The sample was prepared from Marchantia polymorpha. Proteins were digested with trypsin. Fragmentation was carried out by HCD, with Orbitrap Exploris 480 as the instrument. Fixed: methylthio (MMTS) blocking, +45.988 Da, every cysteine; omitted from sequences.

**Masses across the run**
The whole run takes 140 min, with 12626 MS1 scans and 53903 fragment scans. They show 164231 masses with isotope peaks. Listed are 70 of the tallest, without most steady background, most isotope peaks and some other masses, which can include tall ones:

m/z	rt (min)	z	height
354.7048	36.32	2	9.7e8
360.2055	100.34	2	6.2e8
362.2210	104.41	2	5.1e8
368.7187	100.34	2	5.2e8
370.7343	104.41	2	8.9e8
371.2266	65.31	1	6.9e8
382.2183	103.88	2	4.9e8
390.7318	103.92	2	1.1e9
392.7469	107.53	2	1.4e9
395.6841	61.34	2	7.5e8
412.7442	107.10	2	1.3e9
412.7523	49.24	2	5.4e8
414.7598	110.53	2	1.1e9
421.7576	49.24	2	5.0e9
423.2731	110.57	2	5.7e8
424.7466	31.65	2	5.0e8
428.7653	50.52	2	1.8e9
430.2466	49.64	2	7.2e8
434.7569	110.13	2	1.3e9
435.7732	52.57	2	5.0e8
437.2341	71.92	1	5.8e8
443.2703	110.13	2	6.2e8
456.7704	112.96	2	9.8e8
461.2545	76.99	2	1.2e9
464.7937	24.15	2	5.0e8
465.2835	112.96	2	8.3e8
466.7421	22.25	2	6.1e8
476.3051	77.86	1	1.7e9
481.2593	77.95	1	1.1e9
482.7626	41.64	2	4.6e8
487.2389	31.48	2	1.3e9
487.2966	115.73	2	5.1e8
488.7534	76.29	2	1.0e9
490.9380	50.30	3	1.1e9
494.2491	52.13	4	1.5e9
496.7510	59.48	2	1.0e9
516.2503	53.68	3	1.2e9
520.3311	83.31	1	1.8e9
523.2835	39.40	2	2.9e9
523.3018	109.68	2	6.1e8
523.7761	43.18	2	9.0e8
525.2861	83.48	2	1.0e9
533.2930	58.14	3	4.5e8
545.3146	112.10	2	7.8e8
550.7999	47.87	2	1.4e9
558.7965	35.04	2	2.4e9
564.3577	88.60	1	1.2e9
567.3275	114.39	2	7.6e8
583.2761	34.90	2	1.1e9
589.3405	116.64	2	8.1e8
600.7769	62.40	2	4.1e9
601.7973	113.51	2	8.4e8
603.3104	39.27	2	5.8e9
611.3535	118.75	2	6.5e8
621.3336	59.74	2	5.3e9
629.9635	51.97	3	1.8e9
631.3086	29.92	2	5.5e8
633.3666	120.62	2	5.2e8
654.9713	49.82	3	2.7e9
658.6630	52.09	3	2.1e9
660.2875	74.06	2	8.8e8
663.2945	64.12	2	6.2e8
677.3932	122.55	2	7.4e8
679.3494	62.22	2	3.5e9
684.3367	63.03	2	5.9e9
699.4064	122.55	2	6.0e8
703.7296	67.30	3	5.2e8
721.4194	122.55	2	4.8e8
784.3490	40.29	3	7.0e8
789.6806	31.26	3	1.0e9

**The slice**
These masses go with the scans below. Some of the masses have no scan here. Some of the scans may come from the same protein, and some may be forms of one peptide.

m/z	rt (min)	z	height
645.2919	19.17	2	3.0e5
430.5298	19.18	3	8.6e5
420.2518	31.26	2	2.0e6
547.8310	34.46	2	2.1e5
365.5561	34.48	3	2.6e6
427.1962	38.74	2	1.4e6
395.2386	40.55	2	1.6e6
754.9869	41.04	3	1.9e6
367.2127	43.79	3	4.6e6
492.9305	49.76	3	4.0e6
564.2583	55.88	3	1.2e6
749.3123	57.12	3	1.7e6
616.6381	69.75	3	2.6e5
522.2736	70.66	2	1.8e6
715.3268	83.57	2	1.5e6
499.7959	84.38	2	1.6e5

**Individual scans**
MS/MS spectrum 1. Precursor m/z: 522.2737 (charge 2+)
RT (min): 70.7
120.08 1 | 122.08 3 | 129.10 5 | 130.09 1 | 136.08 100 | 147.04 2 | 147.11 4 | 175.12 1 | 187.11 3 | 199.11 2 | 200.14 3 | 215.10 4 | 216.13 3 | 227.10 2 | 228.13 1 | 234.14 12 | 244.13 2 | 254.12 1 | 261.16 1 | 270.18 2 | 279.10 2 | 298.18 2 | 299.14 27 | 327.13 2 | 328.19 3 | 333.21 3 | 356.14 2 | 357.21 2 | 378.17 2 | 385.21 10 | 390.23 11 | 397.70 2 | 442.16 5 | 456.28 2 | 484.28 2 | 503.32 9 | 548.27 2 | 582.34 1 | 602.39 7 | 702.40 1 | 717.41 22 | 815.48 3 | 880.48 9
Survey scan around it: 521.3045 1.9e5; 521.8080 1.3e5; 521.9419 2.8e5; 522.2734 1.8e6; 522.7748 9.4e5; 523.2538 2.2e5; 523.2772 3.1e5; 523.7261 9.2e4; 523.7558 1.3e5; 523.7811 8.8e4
Candidates:
1. YYDVLGVSK, probability 0.99
Source protein: Uncharacterized protein (Mp_5g00390, A0AAF6BDF6)
Fragment annotation:
- y1, 147.11
- y2, 234.14
- y3, 333.21
- y4, 390.23
- y5, 503.32
- y6, 602.39
- y7, 717.41
- y8, 880.48
- b2, 327.13
- b3, 442.16
- y1-H2O, 129.10
- y1-NH3, 130.09
- y2-H2O, 216.13
- y4-NH3++, 187.11
- a2, 299.14
- internal DV, 215.10
- internal GVS, 244.13
- internal VLG, 270.18
- internal YD, 279.10
- internal DVL, 328.19
- internal LGVS, 357.21
- internal YDV, 378.17
- internal DVLG, 385.21
- imm(Y), 136.08

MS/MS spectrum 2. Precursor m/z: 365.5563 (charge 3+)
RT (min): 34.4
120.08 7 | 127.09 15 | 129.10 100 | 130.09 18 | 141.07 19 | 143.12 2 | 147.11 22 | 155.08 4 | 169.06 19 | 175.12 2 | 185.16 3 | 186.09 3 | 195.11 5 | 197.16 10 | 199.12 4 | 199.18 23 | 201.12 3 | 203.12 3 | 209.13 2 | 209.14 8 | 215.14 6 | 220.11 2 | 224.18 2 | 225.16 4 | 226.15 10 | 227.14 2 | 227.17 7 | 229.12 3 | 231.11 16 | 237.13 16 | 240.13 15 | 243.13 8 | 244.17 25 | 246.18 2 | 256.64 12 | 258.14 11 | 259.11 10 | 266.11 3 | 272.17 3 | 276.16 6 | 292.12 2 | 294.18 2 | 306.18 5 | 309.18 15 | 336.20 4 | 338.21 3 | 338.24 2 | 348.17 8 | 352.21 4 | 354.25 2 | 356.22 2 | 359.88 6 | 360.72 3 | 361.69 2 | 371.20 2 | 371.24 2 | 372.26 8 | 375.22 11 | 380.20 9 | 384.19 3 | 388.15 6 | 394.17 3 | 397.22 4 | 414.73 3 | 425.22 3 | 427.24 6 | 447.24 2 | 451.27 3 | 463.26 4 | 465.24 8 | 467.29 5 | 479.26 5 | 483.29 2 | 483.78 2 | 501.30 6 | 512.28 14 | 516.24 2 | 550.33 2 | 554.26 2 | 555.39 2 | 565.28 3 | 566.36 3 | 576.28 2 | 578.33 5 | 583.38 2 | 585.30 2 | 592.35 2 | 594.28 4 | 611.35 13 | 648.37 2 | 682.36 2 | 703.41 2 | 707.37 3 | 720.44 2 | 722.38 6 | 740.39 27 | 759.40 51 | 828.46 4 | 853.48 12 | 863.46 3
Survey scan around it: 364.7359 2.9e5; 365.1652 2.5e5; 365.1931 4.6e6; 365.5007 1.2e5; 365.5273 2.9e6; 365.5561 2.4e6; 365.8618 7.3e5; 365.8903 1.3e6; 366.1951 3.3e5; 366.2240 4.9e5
Candidates:
1. KLLEVHVEK, probability 0.99
Source protein: Uncharacterized protein (Mp_5g00390, A0AAF6BDF6)
Fragment annotation:
- y1, 147.11
- y2, 276.16
- y3, 375.22
- y4, 512.28
- y4++, 256.64
- y5, 611.35
- y5++, 306.18
- y6, 740.39
- y7, 853.48
- y7++, 427.24
- y8++, 483.78
- b5, 583.38
- b6, 720.44
- b6++, 360.72
- y1-H2O, 129.10
- y1-NH3, 130.09
- y2-H2O, 258.14
- y6-H2O, 722.38
- y6-H2O++, 361.69
- b2-H2O, 224.18
- b2-NH3, 225.16
- b3-NH3, 338.24
- b4-NH3, 467.29
- b5-NH3, 566.36
- b6-NH3, 703.41
- b6-NH3++, 352.21
- a5, 555.39
- p-NH3+++, 359.88
- internal VHV, 336.20
- internal LLE, 356.22
- internal EVHV, 465.24
- internal LEVH, 479.26

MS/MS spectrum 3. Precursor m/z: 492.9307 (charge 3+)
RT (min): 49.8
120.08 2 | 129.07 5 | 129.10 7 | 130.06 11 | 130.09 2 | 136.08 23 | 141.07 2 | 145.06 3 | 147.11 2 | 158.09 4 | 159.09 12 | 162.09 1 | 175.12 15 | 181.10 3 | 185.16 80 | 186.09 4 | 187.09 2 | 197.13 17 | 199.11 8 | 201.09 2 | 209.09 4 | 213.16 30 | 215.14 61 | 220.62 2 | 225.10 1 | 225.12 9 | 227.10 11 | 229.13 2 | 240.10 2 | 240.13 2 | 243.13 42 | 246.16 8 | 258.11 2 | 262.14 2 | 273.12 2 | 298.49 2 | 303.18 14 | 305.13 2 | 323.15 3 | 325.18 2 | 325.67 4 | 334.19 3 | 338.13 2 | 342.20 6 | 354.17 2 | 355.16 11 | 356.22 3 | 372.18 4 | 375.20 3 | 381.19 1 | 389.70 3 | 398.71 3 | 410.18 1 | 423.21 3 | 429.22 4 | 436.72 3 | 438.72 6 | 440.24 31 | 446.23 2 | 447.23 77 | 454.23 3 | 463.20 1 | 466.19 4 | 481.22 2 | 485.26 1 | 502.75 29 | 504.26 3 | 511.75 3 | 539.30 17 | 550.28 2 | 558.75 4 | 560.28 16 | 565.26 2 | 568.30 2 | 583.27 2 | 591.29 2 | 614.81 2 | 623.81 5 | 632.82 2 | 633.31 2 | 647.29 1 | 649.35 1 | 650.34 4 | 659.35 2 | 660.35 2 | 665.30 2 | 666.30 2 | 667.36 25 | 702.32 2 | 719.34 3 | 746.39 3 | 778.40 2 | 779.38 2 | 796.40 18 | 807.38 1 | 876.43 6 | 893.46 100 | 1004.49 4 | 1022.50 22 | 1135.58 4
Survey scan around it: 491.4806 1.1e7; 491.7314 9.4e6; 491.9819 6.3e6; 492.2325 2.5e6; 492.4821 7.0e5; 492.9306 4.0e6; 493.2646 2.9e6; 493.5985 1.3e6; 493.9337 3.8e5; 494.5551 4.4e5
Candidates:
1. VLEIEPEQVHQR, probability 0.99
Source protein: fructose-bisphosphatase (AXG93_2015s1180, A0A176W444)
Fragment annotation:
- y1, 175.12
- y2, 303.18
- y3, 440.24
- y3++, 220.62
- y4, 539.30
- y5, 667.36
- y5++, 334.19
- y6, 796.40
- y6++, 398.71
- y7, 893.46
- y7++, 447.23
- y8, 1022.50
- y8++, 511.75
- y9, 1135.58
- y9++, 568.30
- y10++, 632.82
- b2, 213.16
- b3, 342.20
- y1-NH3, 158.09
- y3-NH3, 423.21
- y5-NH3, 650.34
- y5-NH3++, 325.67
- y6-H2O, 778.40
- y6-NH3, 779.38
- y6-H2O++, 389.70
- y7-NH3, 876.43
- y7-NH3++, 438.72
- y8-H2O, 1004.49
- y8-H2O++, 502.75
- y10-H2O++, 623.81
- a2, 185.16
- internal EP-CO, 199.11
- internal EP-H2O, 209.09
- internal LE-CO, 215.14
- internal LE-H2O, 225.12
- internal EP, 227.10
- internal EQ-H2O, 240.10
- internal LE, 243.13
- internal EQ, 258.11
- internal EIE-H2O, 354.17
- internal PEQ, 355.16
- internal LEI, 356.22
- internal EIE, 372.18
- internal PEQV, 454.23
- internal LEIE, 485.26
- internal PEQVH, 591.29
- internal PEQVHQ, 719.34
Probably co-isolated: NAHSATTWSGQYVGGAEAR [z=4] - b2 186.09, y2 246.16, b3 323.15, y3 375.20, b4 410.18, y4 446.23, b5 481.22, y6 560.28, y7 659.35

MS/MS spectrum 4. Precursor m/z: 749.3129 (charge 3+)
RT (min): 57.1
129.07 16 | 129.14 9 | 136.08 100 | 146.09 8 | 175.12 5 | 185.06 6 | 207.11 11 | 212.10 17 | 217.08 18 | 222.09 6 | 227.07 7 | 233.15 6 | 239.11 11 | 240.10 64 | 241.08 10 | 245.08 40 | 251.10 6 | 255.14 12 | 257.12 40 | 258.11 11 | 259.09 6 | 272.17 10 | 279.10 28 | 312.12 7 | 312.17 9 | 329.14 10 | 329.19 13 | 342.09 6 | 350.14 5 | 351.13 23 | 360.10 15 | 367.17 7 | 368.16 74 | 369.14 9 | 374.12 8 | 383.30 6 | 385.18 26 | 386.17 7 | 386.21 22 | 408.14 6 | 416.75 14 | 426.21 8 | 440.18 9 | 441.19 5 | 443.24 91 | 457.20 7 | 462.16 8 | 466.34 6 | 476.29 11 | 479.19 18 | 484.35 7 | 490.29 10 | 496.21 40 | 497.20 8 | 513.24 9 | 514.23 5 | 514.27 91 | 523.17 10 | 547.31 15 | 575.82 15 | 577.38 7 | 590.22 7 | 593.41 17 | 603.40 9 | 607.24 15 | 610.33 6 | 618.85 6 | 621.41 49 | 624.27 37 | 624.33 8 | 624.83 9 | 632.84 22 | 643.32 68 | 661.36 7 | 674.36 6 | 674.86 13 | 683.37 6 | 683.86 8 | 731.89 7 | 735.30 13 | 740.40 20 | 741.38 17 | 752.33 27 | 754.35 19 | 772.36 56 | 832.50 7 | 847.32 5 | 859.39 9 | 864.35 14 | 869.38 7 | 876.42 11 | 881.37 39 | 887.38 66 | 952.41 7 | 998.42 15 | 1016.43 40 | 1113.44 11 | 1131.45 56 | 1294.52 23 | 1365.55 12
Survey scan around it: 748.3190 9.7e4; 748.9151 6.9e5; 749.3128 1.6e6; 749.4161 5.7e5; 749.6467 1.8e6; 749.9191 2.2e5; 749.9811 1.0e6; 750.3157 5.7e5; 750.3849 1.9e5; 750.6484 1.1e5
Candidates:
1. [Gln->pyro-Glu]-QQQQQQEAYDEDEEAGGGPR, probability 0.99
Source protein: Uncharacterized protein (Mp_5g00390, A0AAF6BDF6)
Fragment annotation:
- y1, 175.12
- y2, 272.17
- y3, 329.19
- y4, 386.21
- y5, 443.24
- y6, 514.27
- y7, 643.32
- y8, 772.36
- y9, 887.38
- y10, 1016.43
- y11, 1131.45
- y12, 1294.52
- y13, 1365.55
- b2, 240.10
- b3, 368.16
- b4, 496.21
- b5, 624.27
- b6, 752.33
- b7, 881.37
- b8, 952.41
- y2-NH3, 255.14
- y3-NH3, 312.17
- y5-NH3, 426.21
- y8-H2O, 754.35
- y9-H2O, 869.38
- y10-H2O, 998.42
- y11-H2O, 1113.44
- b2-H2O, 222.09
- b3-NH3, 351.13
- b4-NH3, 479.19
- b5-NH3, 607.24
- b6-NH3, 735.30
- b7-NH3, 864.35
- a2, 212.10
- internal AG, 129.07
- internal DE-CO, 217.08
- internal DE-H2O, 227.07
- internal EE-H2O, 241.08
- internal DE, 245.08
- internal YD-CO, 251.10
- internal QQ, 257.12
- internal QE, 258.11
- internal EE, 259.09
- internal YD, 279.10
- internal QEA, 329.14
- internal DED-H2O, 342.09
- internal AYD, 350.14
- internal DED, 360.10
- internal EDE, 374.12
- internal QQQ, 385.18
- internal QQE, 386.17
- internal YDE, 408.14
- internal QQEA, 457.20
- internal QQQQ, 513.24
- internal YDED, 523.17
- imm(Y), 136.08

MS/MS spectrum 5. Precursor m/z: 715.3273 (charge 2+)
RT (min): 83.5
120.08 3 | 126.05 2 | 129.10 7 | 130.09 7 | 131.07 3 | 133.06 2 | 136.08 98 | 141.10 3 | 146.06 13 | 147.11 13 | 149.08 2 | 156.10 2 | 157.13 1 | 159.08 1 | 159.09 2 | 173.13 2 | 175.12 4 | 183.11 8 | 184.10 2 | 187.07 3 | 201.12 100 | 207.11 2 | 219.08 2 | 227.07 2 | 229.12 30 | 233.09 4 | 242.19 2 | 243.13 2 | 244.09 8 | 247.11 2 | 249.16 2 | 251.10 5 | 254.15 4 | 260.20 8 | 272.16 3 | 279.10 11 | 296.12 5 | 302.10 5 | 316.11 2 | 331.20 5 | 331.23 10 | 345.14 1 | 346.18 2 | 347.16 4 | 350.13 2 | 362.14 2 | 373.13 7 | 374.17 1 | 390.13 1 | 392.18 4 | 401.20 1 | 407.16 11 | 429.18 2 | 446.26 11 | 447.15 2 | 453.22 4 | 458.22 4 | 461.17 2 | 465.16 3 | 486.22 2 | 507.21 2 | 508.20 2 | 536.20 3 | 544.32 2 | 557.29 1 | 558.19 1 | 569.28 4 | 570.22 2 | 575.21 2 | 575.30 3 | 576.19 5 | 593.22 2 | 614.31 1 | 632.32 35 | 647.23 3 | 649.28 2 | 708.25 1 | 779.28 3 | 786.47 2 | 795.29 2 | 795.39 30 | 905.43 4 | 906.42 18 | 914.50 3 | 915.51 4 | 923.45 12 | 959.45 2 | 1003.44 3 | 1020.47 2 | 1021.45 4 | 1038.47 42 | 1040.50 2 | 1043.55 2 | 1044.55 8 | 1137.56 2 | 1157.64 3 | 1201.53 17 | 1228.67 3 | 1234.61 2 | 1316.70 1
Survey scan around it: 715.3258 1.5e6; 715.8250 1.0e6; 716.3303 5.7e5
Candidates:
1. DLYDQYGEDALK, probability 0.99
Source protein: Uncharacterized protein (Mp_5g00390, A0AAF6BDF6)
Fragment annotation:
- y1, 147.11
- y2, 260.20
- y3, 331.23
- y4, 446.26
- y5, 575.30
- y6, 632.32
- y7, 795.39
- y8, 923.45
- y9, 1038.47
- y10, 1201.53
- b2, 229.12
- b3, 392.18
- b4, 507.21
- y1-H2O, 129.10
- y1-NH3, 130.09
- y2-H2O, 242.19
- y5-H2O, 557.29
- y6-H2O, 614.31
- y8-H2O, 905.43
- y8-NH3, 906.42
- y8-H2O++, 453.22
- y9-H2O, 1020.47
- y9-NH3, 1021.45
- b3-H2O, 374.17
- a2, 201.12
- internal GE-CO, 159.08
- internal GE, 187.07
- internal DQ, 244.09
- internal YD-CO, 251.10
- internal YD, 279.10
- internal GED, 302.10
- internal EDA, 316.11
- internal YGE, 350.13
- internal GEDA, 373.13
- internal YDQ, 407.16
- internal YGED, 465.16
- internal YDQY, 570.22
- imm(Y), 136.08

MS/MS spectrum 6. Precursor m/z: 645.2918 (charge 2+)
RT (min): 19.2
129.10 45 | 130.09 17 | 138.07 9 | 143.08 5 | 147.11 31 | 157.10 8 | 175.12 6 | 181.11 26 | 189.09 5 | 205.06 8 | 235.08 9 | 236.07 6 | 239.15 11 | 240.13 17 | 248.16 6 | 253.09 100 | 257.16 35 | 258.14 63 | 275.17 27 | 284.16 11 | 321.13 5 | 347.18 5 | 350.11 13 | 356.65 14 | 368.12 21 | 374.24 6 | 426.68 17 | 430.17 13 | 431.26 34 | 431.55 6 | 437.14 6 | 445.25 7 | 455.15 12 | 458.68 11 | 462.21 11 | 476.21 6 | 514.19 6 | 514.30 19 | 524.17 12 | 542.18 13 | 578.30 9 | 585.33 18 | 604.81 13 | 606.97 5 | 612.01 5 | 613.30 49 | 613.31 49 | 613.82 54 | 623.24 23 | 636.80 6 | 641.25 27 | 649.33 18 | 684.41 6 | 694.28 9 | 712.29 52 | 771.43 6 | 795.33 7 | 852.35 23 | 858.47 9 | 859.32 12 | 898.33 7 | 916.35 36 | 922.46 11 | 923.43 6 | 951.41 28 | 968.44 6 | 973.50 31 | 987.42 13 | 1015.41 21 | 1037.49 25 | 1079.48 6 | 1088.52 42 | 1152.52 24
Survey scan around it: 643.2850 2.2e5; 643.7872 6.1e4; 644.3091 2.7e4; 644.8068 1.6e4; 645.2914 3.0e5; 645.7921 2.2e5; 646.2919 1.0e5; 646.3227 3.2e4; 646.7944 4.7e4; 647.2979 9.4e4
Candidates:
1. HDDSSVAM[Oxidation]GVQK, probability 0.99
Source protein: Major facilitator superfamily (MFS) profile domain-containing protein (AXG93_2202s1010, A0A176W6J6)
Fragment annotation:
- y1, 147.11
- y2, 275.17
- y3, 374.24
- y4, 431.26
- y5, 578.30
- y6, 649.33
- y9, 922.46
- y10, 1037.49
- y11, 1152.52
- b2, 253.09
- b3, 368.12
- b4, 455.15
- b5, 542.18
- b6, 641.25
- b6++, 321.13
- b7, 712.29
- b7++, 356.65
- b8, 859.32
- b8++, 430.17
- b9, 916.35
- b9++, 458.68
- b10, 1015.41
- y1-H2O, 129.10
- y1-NH3, 130.09
- y2-H2O, 257.16
- y2-NH3, 258.14
- y5-CH4SO, 514.30
- y6-CH4SO, 585.33
- y7-CH4SO, 684.41
- y8-CH4SO, 771.43
- y9-CH4SO, 858.47
- y10-CH4SO, 973.50
- y11-CH4SO, 1088.52
- b2-H2O, 235.08
- b3-H2O, 350.11
- b4-H2O, 437.14
- b5-H2O, 524.17
- b6-H2O, 623.24
- b7-H2O, 694.28
- b8-CH4SO, 795.33
- b9-CH4SO, 852.35
- b9-H2O, 898.33
- b10-CH4SO, 951.41
- b11-CH4SO, 1079.48
- a5, 514.19
- a10, 987.42
- internal GV, 157.10
- internal M[Oxidation]G, 205.06

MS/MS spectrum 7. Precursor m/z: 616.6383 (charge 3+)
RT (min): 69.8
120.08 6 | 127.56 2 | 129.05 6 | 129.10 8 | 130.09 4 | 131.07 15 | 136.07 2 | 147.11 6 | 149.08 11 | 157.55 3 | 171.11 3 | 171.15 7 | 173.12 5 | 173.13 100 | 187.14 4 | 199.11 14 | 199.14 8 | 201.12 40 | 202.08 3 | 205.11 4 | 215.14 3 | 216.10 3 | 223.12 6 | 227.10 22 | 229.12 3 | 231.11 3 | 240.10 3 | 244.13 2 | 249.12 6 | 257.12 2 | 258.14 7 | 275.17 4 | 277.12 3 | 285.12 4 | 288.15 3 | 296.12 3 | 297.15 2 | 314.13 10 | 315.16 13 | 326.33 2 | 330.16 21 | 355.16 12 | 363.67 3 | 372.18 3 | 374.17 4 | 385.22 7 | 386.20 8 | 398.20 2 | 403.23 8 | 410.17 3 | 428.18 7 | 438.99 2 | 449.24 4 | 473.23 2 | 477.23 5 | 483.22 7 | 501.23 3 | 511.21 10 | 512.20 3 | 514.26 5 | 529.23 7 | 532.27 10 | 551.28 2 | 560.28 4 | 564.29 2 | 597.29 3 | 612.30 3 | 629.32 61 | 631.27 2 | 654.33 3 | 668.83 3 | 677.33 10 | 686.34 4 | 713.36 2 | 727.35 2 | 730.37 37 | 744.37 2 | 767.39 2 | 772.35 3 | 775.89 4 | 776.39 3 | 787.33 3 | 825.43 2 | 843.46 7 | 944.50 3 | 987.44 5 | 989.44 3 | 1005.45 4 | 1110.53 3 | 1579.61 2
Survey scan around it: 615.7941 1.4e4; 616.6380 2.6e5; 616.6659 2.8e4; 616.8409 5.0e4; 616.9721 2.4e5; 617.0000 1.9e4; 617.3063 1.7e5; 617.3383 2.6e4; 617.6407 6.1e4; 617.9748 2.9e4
Candidates:
1. TVEFPESNTLTPEQQK, probability 0.99
Source protein: Uncharacterized protein (Mp_5g00390, A0AAF6BDF6)
Fragment annotation:
- y1, 147.11
- y2, 275.17
- y3, 403.23
- y4, 532.27
- y5, 629.32
- y5++, 315.16
- y6, 730.37
- y7, 843.46
- y8, 944.50
- y12++, 686.34
- b2, 201.12
- b3, 330.16
- b4, 477.23
- b9, 1005.45
- y1-H2O, 129.10
- y1-NH3, 130.09
- y2-NH3, 258.14
- y3-H2O, 385.22
- y3-NH3, 386.20
- y4-H2O, 514.26
- y5-NH3, 612.30
- y10-H2O++, 564.29
- y12-H2O++, 677.33
- b7-H2O, 772.35
- b9-H2O, 987.44
- a2, 173.13
- a4, 449.24
- internal TP-CO, 171.11
- internal TL-CO, 187.14
- internal TP, 199.11
- internal SN, 202.08
- internal TL, 215.14
- internal NT, 216.10
- internal PE, 227.10
- internal VE, 229.12
- internal EF-CO, 249.12
- internal QQ, 257.12
- internal EF, 277.12
- internal PES-H2O, 296.12
- internal PES, 314.13
- internal PEQ, 355.16
- internal EFP, 374.17
- internal PESN, 428.18
- internal VEFP, 473.23
- internal PEQQ, 483.22
- internal PESNT, 529.23
- imm(F), 120.08

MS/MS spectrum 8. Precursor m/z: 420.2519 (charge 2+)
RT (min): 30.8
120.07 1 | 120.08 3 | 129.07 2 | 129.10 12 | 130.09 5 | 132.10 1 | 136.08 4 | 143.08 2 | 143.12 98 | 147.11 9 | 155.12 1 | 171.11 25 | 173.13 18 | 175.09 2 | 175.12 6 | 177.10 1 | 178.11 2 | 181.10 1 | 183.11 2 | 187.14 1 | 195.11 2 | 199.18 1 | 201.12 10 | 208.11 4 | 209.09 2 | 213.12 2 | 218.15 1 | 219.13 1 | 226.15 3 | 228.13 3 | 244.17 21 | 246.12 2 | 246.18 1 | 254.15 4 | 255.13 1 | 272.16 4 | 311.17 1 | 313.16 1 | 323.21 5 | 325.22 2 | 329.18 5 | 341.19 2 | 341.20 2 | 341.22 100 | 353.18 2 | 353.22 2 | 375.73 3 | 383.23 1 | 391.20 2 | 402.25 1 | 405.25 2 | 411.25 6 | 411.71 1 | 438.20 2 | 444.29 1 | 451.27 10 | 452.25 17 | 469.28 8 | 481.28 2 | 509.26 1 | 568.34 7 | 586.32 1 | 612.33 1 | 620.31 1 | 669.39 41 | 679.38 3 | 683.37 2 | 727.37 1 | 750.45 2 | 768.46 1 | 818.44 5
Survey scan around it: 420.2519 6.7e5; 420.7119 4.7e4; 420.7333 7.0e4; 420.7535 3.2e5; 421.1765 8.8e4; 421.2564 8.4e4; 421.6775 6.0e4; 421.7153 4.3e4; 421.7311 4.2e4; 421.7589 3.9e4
Candidates:
1. AVTVQPPK, probability 0.99
Source protein: fructose-bisphosphatase (AXG93_2015s1180, A0A176W444)
Fragment annotation:
- y1, 147.11
- y2, 244.17
- y3, 341.22
- y4, 469.28
- y5, 568.34
- y6, 669.39
- y7, 768.46
- b2, 171.11
- b3, 272.16
- y1-H2O, 129.10
- y1-NH3, 130.09
- y2-H2O, 226.15
- y3-H2O, 323.21
- y4-H2O, 451.27
- y4-NH3, 452.25
- y7-H2O, 750.45
- y7-H2O++, 375.73
- b3-H2O, 254.15
- b4-H2O, 353.22
- b5-H2O, 481.28
- a2, 143.12
- p-H2O++, 411.25
- internal VT-CO, 173.13
- internal VT-H2O, 183.11
- internal PP, 195.11
- internal VT, 201.12
- internal VQ, 228.13
- internal TVQ-H2O, 311.17
- internal TVQ, 329.18

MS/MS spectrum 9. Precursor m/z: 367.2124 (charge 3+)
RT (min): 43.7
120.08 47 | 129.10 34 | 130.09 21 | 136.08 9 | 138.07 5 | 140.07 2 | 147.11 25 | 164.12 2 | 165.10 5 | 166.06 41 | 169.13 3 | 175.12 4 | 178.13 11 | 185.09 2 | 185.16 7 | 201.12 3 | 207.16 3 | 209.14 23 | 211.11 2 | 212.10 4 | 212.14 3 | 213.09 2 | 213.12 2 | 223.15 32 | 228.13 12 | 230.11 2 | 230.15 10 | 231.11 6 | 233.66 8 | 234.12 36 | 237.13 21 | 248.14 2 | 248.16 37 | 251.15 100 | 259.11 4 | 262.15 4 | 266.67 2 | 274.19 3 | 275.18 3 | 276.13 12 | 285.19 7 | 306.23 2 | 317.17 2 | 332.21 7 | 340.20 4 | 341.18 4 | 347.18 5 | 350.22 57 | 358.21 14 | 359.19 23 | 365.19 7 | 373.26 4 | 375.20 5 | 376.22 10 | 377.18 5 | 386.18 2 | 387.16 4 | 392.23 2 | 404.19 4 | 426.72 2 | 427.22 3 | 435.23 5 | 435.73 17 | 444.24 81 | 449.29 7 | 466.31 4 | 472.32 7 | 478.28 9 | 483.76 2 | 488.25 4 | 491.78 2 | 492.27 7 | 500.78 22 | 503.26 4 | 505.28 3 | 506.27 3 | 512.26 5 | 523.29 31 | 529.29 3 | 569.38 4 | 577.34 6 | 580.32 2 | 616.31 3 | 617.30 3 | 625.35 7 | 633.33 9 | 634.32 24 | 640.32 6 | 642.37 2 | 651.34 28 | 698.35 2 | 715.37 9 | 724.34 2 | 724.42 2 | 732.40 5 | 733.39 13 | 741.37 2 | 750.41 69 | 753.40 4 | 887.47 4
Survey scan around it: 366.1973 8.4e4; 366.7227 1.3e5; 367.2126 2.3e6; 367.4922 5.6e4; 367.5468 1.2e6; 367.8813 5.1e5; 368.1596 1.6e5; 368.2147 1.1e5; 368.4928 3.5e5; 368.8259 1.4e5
Candidates:
1. VLHVQFQTK, probability 0.99
Source protein: Major facilitator superfamily (MFS) profile domain-containing protein (AXG93_2202s1010, A0A176W6J6)
Fragment annotation:
- y1, 147.11
- y2, 248.16
- y3, 376.22
- y4, 523.29
- y5, 651.34
- y6, 750.41
- y7, 887.47
- y7++, 444.24
- y8++, 500.78
- b3, 350.22
- b4, 449.29
- b5, 577.34
- b6, 724.42
- y1-H2O, 129.10
- y1-NH3, 130.09
- y2-H2O, 230.15
- y3-H2O, 358.21
- y3-NH3, 359.19
- y4-H2O, 505.28
- y5-H2O, 633.33
- y5-NH3, 634.32
- y5-H2O++, 317.17
- y6-H2O, 732.40
- y6-NH3, 733.39
- y7-H2O++, 435.23
- y7-NH3++, 435.73
- y8-H2O++, 491.78
- y8-NH3++, 492.27
- b3-H2O, 332.21
- a2, 185.16
- internal HV-CO, 209.14
- internal QT-H2O, 212.10
- internal LH-CO, 223.15
- internal VQ, 228.13
- internal QT, 230.11
- internal HV, 237.13
- internal QF-CO, 248.14
- internal LH, 251.15
- internal QF, 276.13
- internal HVQ, 365.19
- internal VQF, 375.20
- internal FQT, 377.18
- internal QFQ, 404.19
- internal LHVQ, 478.28
- internal VQFQ, 503.26
- internal HVQF, 512.26
- imm(F), 120.08

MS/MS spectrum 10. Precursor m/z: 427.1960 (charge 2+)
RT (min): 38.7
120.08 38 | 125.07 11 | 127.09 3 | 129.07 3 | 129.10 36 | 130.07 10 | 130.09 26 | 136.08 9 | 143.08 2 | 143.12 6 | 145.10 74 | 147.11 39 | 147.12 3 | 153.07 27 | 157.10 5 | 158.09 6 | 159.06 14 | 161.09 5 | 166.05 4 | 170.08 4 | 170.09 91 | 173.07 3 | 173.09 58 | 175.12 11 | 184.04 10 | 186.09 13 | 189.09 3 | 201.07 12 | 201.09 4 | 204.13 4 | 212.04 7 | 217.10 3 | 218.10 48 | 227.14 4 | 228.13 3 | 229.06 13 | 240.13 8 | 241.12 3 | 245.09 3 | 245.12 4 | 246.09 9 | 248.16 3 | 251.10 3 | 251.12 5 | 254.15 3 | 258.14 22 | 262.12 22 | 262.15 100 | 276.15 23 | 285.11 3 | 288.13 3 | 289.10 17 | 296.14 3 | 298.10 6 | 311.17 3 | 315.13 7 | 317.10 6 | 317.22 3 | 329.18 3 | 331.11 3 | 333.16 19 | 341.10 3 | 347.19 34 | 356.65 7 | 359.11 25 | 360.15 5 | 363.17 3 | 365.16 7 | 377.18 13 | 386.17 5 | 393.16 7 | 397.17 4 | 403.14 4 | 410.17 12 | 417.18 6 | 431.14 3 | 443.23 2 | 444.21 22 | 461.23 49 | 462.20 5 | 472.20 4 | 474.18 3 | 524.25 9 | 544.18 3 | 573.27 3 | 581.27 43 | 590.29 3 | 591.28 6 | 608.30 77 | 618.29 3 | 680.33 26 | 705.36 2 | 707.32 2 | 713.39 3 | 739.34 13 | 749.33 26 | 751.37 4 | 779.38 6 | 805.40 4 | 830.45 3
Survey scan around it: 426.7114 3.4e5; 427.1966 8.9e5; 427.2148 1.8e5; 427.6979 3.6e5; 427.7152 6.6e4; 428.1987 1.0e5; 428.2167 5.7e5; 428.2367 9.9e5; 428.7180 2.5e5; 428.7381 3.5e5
Candidates:
1. NMFNAEK, probability 0.99
Source protein: 40S ribosomal protein S15a (AXG93_209s1160, A0A176W5G8)
Fragment annotation:
- y1, 147.11
- y2, 276.15
- y3, 347.19
- y4, 461.23
- y5, 608.30
- y6, 739.34
- b2, 246.09
- b3, 393.16
- y1-H2O, 129.10
- y1-NH3, 130.09
- y2-H2O, 258.14
- y3-H2O, 329.18
- y4-H2O, 443.23
- y4-NH3, 444.21
- y5-H2O, 590.29
- y5-NH3, 591.28
- y5-NH3++, 296.14
- b2-NH3, 229.06
- a2, 218.10
- a3, 365.16
- internal NAE, 315.13
- internal FNA, 333.16
- internal FNAE, 462.20
- imm(F), 120.08

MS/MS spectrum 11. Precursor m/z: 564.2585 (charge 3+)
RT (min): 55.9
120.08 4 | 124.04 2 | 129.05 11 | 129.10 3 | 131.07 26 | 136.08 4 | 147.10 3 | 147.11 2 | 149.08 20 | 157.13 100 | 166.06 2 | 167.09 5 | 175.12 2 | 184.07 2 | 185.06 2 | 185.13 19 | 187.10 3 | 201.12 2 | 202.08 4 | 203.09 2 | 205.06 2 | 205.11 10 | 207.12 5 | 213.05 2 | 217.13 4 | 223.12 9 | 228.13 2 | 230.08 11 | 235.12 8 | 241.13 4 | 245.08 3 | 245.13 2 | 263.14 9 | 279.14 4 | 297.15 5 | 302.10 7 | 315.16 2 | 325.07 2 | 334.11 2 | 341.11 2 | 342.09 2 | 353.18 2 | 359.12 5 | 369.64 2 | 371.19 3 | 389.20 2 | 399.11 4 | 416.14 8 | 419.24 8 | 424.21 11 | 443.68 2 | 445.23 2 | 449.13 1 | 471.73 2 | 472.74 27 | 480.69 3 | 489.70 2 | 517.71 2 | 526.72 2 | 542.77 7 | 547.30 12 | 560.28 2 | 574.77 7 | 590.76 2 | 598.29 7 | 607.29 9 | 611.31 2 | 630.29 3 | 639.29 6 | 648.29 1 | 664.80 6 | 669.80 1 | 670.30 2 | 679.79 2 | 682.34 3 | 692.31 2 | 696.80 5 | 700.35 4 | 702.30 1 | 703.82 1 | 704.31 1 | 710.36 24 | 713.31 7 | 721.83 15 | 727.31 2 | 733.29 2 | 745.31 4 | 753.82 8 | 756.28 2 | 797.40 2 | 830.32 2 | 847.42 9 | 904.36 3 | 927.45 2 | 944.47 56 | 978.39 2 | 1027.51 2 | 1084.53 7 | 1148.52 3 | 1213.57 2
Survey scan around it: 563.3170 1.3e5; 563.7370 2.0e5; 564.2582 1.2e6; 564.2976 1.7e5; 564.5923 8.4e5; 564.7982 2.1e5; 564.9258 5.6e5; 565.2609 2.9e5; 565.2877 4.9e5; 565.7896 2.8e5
Candidates:
1. AINDEGM[Oxidation]PHYQRPF, probability 0.99
Source protein: Uncharacterized protein (Mp_5g00390, A0AAF6BDF6)
Fragment annotation:
- y2, 263.14
- y3, 419.24
- y4, 547.30
- y5, 710.36
- y6, 847.42
- y6++, 424.21
- y7, 944.47
- y7++, 472.74
- y9, 1148.52
- y9++, 574.77
- y10++, 639.29
- y11++, 696.80
- y12++, 753.82
- b2, 185.13
- y2-H2O, 245.13
- y7-NH3, 927.45
- y8-CH4SO, 1027.51
- y9-CH4SO, 1084.53
- y9-CH4SO++, 542.77
- y10-CH4SO, 1213.57
- y10-CH4SO++, 607.29
- y10-H2O++, 630.29
- y11-CH4SO++, 664.80
- y12-CH4SO++, 721.83
- y12-NH3++, 745.31
- a2, 157.13
- internal ND-CO, 202.08
- internal GM[Oxidation], 205.06
- internal PH-CO, 207.12
- internal IN, 228.13
- internal ND, 230.08
- internal PH, 235.12
- internal DE, 245.08
- internal DEG, 302.10
- internal EGM[Oxidation], 334.11
- internal NDE-H2O, 341.11
- internal NDE, 359.12
- internal NDEG, 416.14
- internal DEGM[Oxidation], 449.13
- internal PHYQR, 682.34
- imm(F), 120.08
- imm(Y), 136.08

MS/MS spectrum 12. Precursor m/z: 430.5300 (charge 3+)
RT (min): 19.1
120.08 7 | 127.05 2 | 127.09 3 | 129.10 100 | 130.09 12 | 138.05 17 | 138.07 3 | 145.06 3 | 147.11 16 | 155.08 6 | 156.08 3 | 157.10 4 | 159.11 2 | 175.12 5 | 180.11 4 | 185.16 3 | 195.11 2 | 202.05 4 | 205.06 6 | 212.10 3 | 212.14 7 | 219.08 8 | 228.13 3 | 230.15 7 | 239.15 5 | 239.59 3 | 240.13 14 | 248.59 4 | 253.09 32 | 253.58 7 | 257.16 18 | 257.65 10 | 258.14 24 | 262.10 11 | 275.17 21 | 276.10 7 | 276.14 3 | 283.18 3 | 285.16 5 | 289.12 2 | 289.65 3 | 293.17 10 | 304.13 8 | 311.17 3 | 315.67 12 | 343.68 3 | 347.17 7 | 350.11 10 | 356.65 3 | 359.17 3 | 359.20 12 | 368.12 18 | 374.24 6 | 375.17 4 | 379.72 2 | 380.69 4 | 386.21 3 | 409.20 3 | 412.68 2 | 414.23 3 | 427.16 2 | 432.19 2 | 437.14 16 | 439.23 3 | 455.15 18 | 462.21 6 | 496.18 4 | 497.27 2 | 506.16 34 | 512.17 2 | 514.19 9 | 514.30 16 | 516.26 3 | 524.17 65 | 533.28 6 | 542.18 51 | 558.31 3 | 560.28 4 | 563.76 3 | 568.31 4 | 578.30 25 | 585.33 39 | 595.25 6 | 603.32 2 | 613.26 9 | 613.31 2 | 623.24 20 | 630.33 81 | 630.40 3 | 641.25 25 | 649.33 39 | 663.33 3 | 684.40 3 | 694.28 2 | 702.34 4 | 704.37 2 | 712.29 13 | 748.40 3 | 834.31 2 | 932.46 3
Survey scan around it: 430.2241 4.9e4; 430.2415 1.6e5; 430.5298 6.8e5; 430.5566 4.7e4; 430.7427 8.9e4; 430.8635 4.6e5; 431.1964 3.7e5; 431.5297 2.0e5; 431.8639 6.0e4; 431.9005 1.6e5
The same neutral mass as scan 6, in a different charge state and at about the same time. Shared peaks include that scan's b6, b7, b7++, y1, y2, y3, y5 and y6.
Candidates:
1. HDDSSVAM[Oxidation]GVQK, probability 0.99
Source protein: Major facilitator superfamily (MFS) profile domain-containing protein (AXG93_2202s1010, A0A176W6J6)
Fragment annotation:
- y1, 147.11
- y2, 275.17
- y3, 374.24
- y5, 578.30
- y5++, 289.65
- y6, 649.33
- y7, 748.40
- b2, 253.09
- b2++, 127.05
- b3, 368.12
- b4, 455.15
- b5, 542.18
- b6, 641.25
- b7, 712.29
- b7++, 356.65
- y1-H2O, 129.10
- y1-NH3, 130.09
- y2-H2O, 257.16
- y2-NH3, 258.14
- y4-NH3, 414.23
- y5-CH4SO, 514.30
- y5-CH4SO++, 257.65
- y6-CH4SO, 585.33
- y7-CH4SO, 684.40
- b3-H2O, 350.11
- b4-H2O, 437.14
- b5-H2O, 524.17
- b6-H2O, 623.24
- b7-H2O, 694.28
- a4, 427.16
- a5, 514.19
- a6, 613.26
- p-CH4SO+++, 409.20
- internal GV, 157.10
- internal M[Oxidation]G, 205.06
- internal AM[Oxidation], 219.08
- internal VQ, 228.13
- internal AM[Oxidation]G, 276.10
- internal GVQ, 285.16
- internal M[Oxidation]GV, 304.13
- internal VAM[Oxidation]G, 375.17
- internal M[Oxidation]GVQ, 432.19

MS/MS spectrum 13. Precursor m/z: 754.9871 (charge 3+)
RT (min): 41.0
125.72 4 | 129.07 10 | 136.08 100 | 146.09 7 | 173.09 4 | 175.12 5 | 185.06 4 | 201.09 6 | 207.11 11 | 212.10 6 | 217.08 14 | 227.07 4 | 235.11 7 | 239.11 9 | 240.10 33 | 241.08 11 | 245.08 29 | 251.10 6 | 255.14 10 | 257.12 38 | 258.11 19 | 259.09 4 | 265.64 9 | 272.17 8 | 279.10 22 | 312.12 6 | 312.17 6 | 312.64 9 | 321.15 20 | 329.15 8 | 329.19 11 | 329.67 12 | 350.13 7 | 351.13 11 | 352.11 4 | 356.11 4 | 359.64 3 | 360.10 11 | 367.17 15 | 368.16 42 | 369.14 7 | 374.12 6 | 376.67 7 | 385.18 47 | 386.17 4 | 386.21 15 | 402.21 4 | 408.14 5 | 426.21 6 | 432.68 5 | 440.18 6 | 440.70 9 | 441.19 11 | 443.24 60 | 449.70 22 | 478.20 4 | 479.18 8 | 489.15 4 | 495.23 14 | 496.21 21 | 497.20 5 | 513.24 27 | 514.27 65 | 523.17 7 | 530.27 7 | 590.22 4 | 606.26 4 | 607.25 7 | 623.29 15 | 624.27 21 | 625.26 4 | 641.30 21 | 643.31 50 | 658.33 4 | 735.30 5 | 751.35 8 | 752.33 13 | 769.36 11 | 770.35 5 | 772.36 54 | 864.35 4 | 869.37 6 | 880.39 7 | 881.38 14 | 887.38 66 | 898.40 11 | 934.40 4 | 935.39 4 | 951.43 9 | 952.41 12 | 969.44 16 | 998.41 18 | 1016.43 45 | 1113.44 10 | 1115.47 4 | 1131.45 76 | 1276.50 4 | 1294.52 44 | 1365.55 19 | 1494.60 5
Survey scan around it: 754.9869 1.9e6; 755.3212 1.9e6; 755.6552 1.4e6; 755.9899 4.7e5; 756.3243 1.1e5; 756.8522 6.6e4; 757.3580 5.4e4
Against scan 4, the neutral mass is about 17.02 Da heavier. The peaks in common include that scan's y6, y7, y8, y9, y10, y11, y12 and y13. Shifted by that mass: scan 4's b2 to 257.12, b3 to 385.18, b4 to 513.24, b5 to 641.30, b6 to 769.36.
Candidates:
1. QQQQQQEAYDEDEEAGGGPR, probability 0.99
Source protein: Uncharacterized protein (Mp_5g00390, A0AAF6BDF6)
Fragment annotation:
- y1, 175.12
- y2, 272.17
- y3, 329.19
- y4, 386.21
- y5, 443.24
- y6, 514.27
- y7, 643.31
- y8, 772.36
- y9, 887.38
- y10, 1016.43
- y11, 1131.45
- y12, 1294.52
- y13, 1365.55
- y14, 1494.60
- b2, 257.12
- b3, 385.18
- b4, 513.24
- b5, 641.30
- b6, 769.36
- b7, 898.40
- b8, 969.44
- y2-NH3, 255.14
- y3-NH3, 312.17
- y5-NH3, 426.21
- y9-H2O, 869.37
- y10-H2O, 998.41
- y11-H2O, 1113.44
- y12-H2O, 1276.50
- b2-H2O, 239.11
- b2-NH3, 240.10
- b3-H2O, 367.17
- b3-NH3, 368.16
- b4-H2O, 495.23
- b4-NH3, 496.21
- b5-H2O, 623.29
- b5-NH3, 624.27
- b6-H2O, 751.35
- b6-NH3, 752.33
- b7-H2O, 880.39
- b7-NH3, 881.38
- b8-H2O, 951.43
- b8-NH3, 952.41
- b9-NH3, 1115.47
- internal AG, 129.07
- internal EA-CO, 173.09
- internal EA, 201.09
- internal AY-CO, 207.11
- internal GGP, 212.10
- internal DE-CO, 217.08
- internal DE-H2O, 227.07
- internal AY, 235.11
- internal EE-H2O, 241.08
- internal DE, 245.08
- internal YD-CO, 251.10
- internal QE, 258.11
- internal EE, 259.09
- internal YD, 279.10
- internal QEA, 329.15
- internal AYD, 350.13
- internal EDE-H2O, 356.11
- internal DED, 360.10
- internal EDE, 374.12
- internal QQE, 386.17
- internal YDE, 408.14
- internal DEDE, 489.15
- internal YDED, 523.17
- imm(Y), 136.08

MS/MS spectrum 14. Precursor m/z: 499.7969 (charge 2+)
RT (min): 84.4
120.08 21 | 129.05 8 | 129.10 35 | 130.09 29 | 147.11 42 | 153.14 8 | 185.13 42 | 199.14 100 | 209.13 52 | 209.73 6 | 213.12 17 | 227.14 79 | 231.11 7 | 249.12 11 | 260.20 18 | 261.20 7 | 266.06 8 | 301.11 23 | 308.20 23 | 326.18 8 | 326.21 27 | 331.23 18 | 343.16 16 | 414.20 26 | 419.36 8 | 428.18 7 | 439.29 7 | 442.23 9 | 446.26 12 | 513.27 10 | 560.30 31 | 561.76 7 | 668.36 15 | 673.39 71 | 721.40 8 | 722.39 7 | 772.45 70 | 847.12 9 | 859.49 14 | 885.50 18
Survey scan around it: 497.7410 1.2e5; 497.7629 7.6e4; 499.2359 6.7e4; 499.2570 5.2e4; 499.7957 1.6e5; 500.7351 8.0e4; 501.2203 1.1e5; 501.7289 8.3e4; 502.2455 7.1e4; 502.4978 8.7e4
Candidates:
1. [Delta:H(2)C(2)]-ISVLNDALK, probability 0.85
2. something unlisted, probability 0.15
Source protein: 40S ribosomal protein S15a (AXG93_209s1160, A0A176W5G8)
Fragment annotation:
- y1, 147.11
- y2, 260.20
- y3, 331.23
- y4, 446.26
- y5, 560.30
- y6, 673.39
- y7, 772.45
- y8, 859.49
- b2, 227.14
- b3, 326.21
- b4, 439.29
- b6, 668.36
- y1-H2O, 129.10
- y1-NH3, 130.09
- b2-H2O, 209.13
- b3-H2O, 308.20
- a2, 199.14
- internal AL, 185.13
- internal NDA, 301.11
- internal LND, 343.16
- internal LNDA, 414.20
- internal VLND, 442.23

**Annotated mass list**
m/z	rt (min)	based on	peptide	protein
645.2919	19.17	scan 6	HDDSSVAM[Oxidation]GVQK	Major facilitator superfamily (MFS) profile domain-containing protein (A0A176W6J6)
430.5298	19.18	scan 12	HDDSSVAM[Oxidation]GVQK	Major facilitator superfamily (MFS) profile domain-containing protein (A0A176W6J6)
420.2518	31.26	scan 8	AVTVQPPK	fructose-bisphosphatase (A0A176W444)
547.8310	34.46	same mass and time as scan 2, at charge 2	KLLEVHVEK	Uncharacterized protein (A0AAF6BDF6)
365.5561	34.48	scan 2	KLLEVHVEK	Uncharacterized protein (A0AAF6BDF6)
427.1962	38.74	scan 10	NMFNAEK	40S ribosomal protein S15a (A0A176W5G8)
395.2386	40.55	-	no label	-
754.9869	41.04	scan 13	QQQQQQEAYDEDEEAGGGPR	Uncharacterized protein (A0AAF6BDF6)
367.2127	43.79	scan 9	VLHVQFQTK	Major facilitator superfamily (MFS) profile domain-containing protein (A0A176W6J6)
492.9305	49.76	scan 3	VLEIEPEQVHQR	fructose-bisphosphatase (A0A176W444)
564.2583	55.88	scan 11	AINDEGM[Oxidation]PHYQRPF	Uncharacterized protein (A0AAF6BDF6)
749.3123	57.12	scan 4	[Gln->pyro-Glu]-QQQQQQEAYDEDEEAGGGPR	Uncharacterized protein (A0AAF6BDF6)
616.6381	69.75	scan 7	TVEFPESNTLTPEQQK	Uncharacterized protein (A0AAF6BDF6)
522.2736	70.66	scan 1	YYDVLGVSK	Uncharacterized protein (A0AAF6BDF6)
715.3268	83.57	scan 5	DLYDQYGEDALK	Uncharacterized protein (A0AAF6BDF6)
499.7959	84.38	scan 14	[Delta:H(2)C(2)]-ISVLNDALK	40S ribosomal protein S15a (A0A176W5G8)

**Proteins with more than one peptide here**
- Scans 1, 2, 4, 5, 7, 11 and 13: 6 peptides of Uncharacterized protein (Mp_5g00390, A0AAF6BDF6). These scans cover residues 14-22, 68-79, 222-230, 318-331, 341-356 and 396-415 of its 421 residues.
- Scans 3 and 8: 2 peptides of fructose-bisphosphatase (AXG93_2015s1180, A0A176W444). These scans cover residues 78-85 and 400-411 of its 431 residues.
- Scans 6, 9 and 12: 2 peptides of Major facilitator superfamily (MFS) profile domain-containing protein (AXG93_2202s1010, A0A176W6J6). These scans cover residues 263-283 of its 571 residues.
- Scans 10 and 14: 2 peptides of 40S ribosomal protein S15a (AXG93_209s1160, A0A176W5G8). These scans cover residues 4-19 of its 130 residues.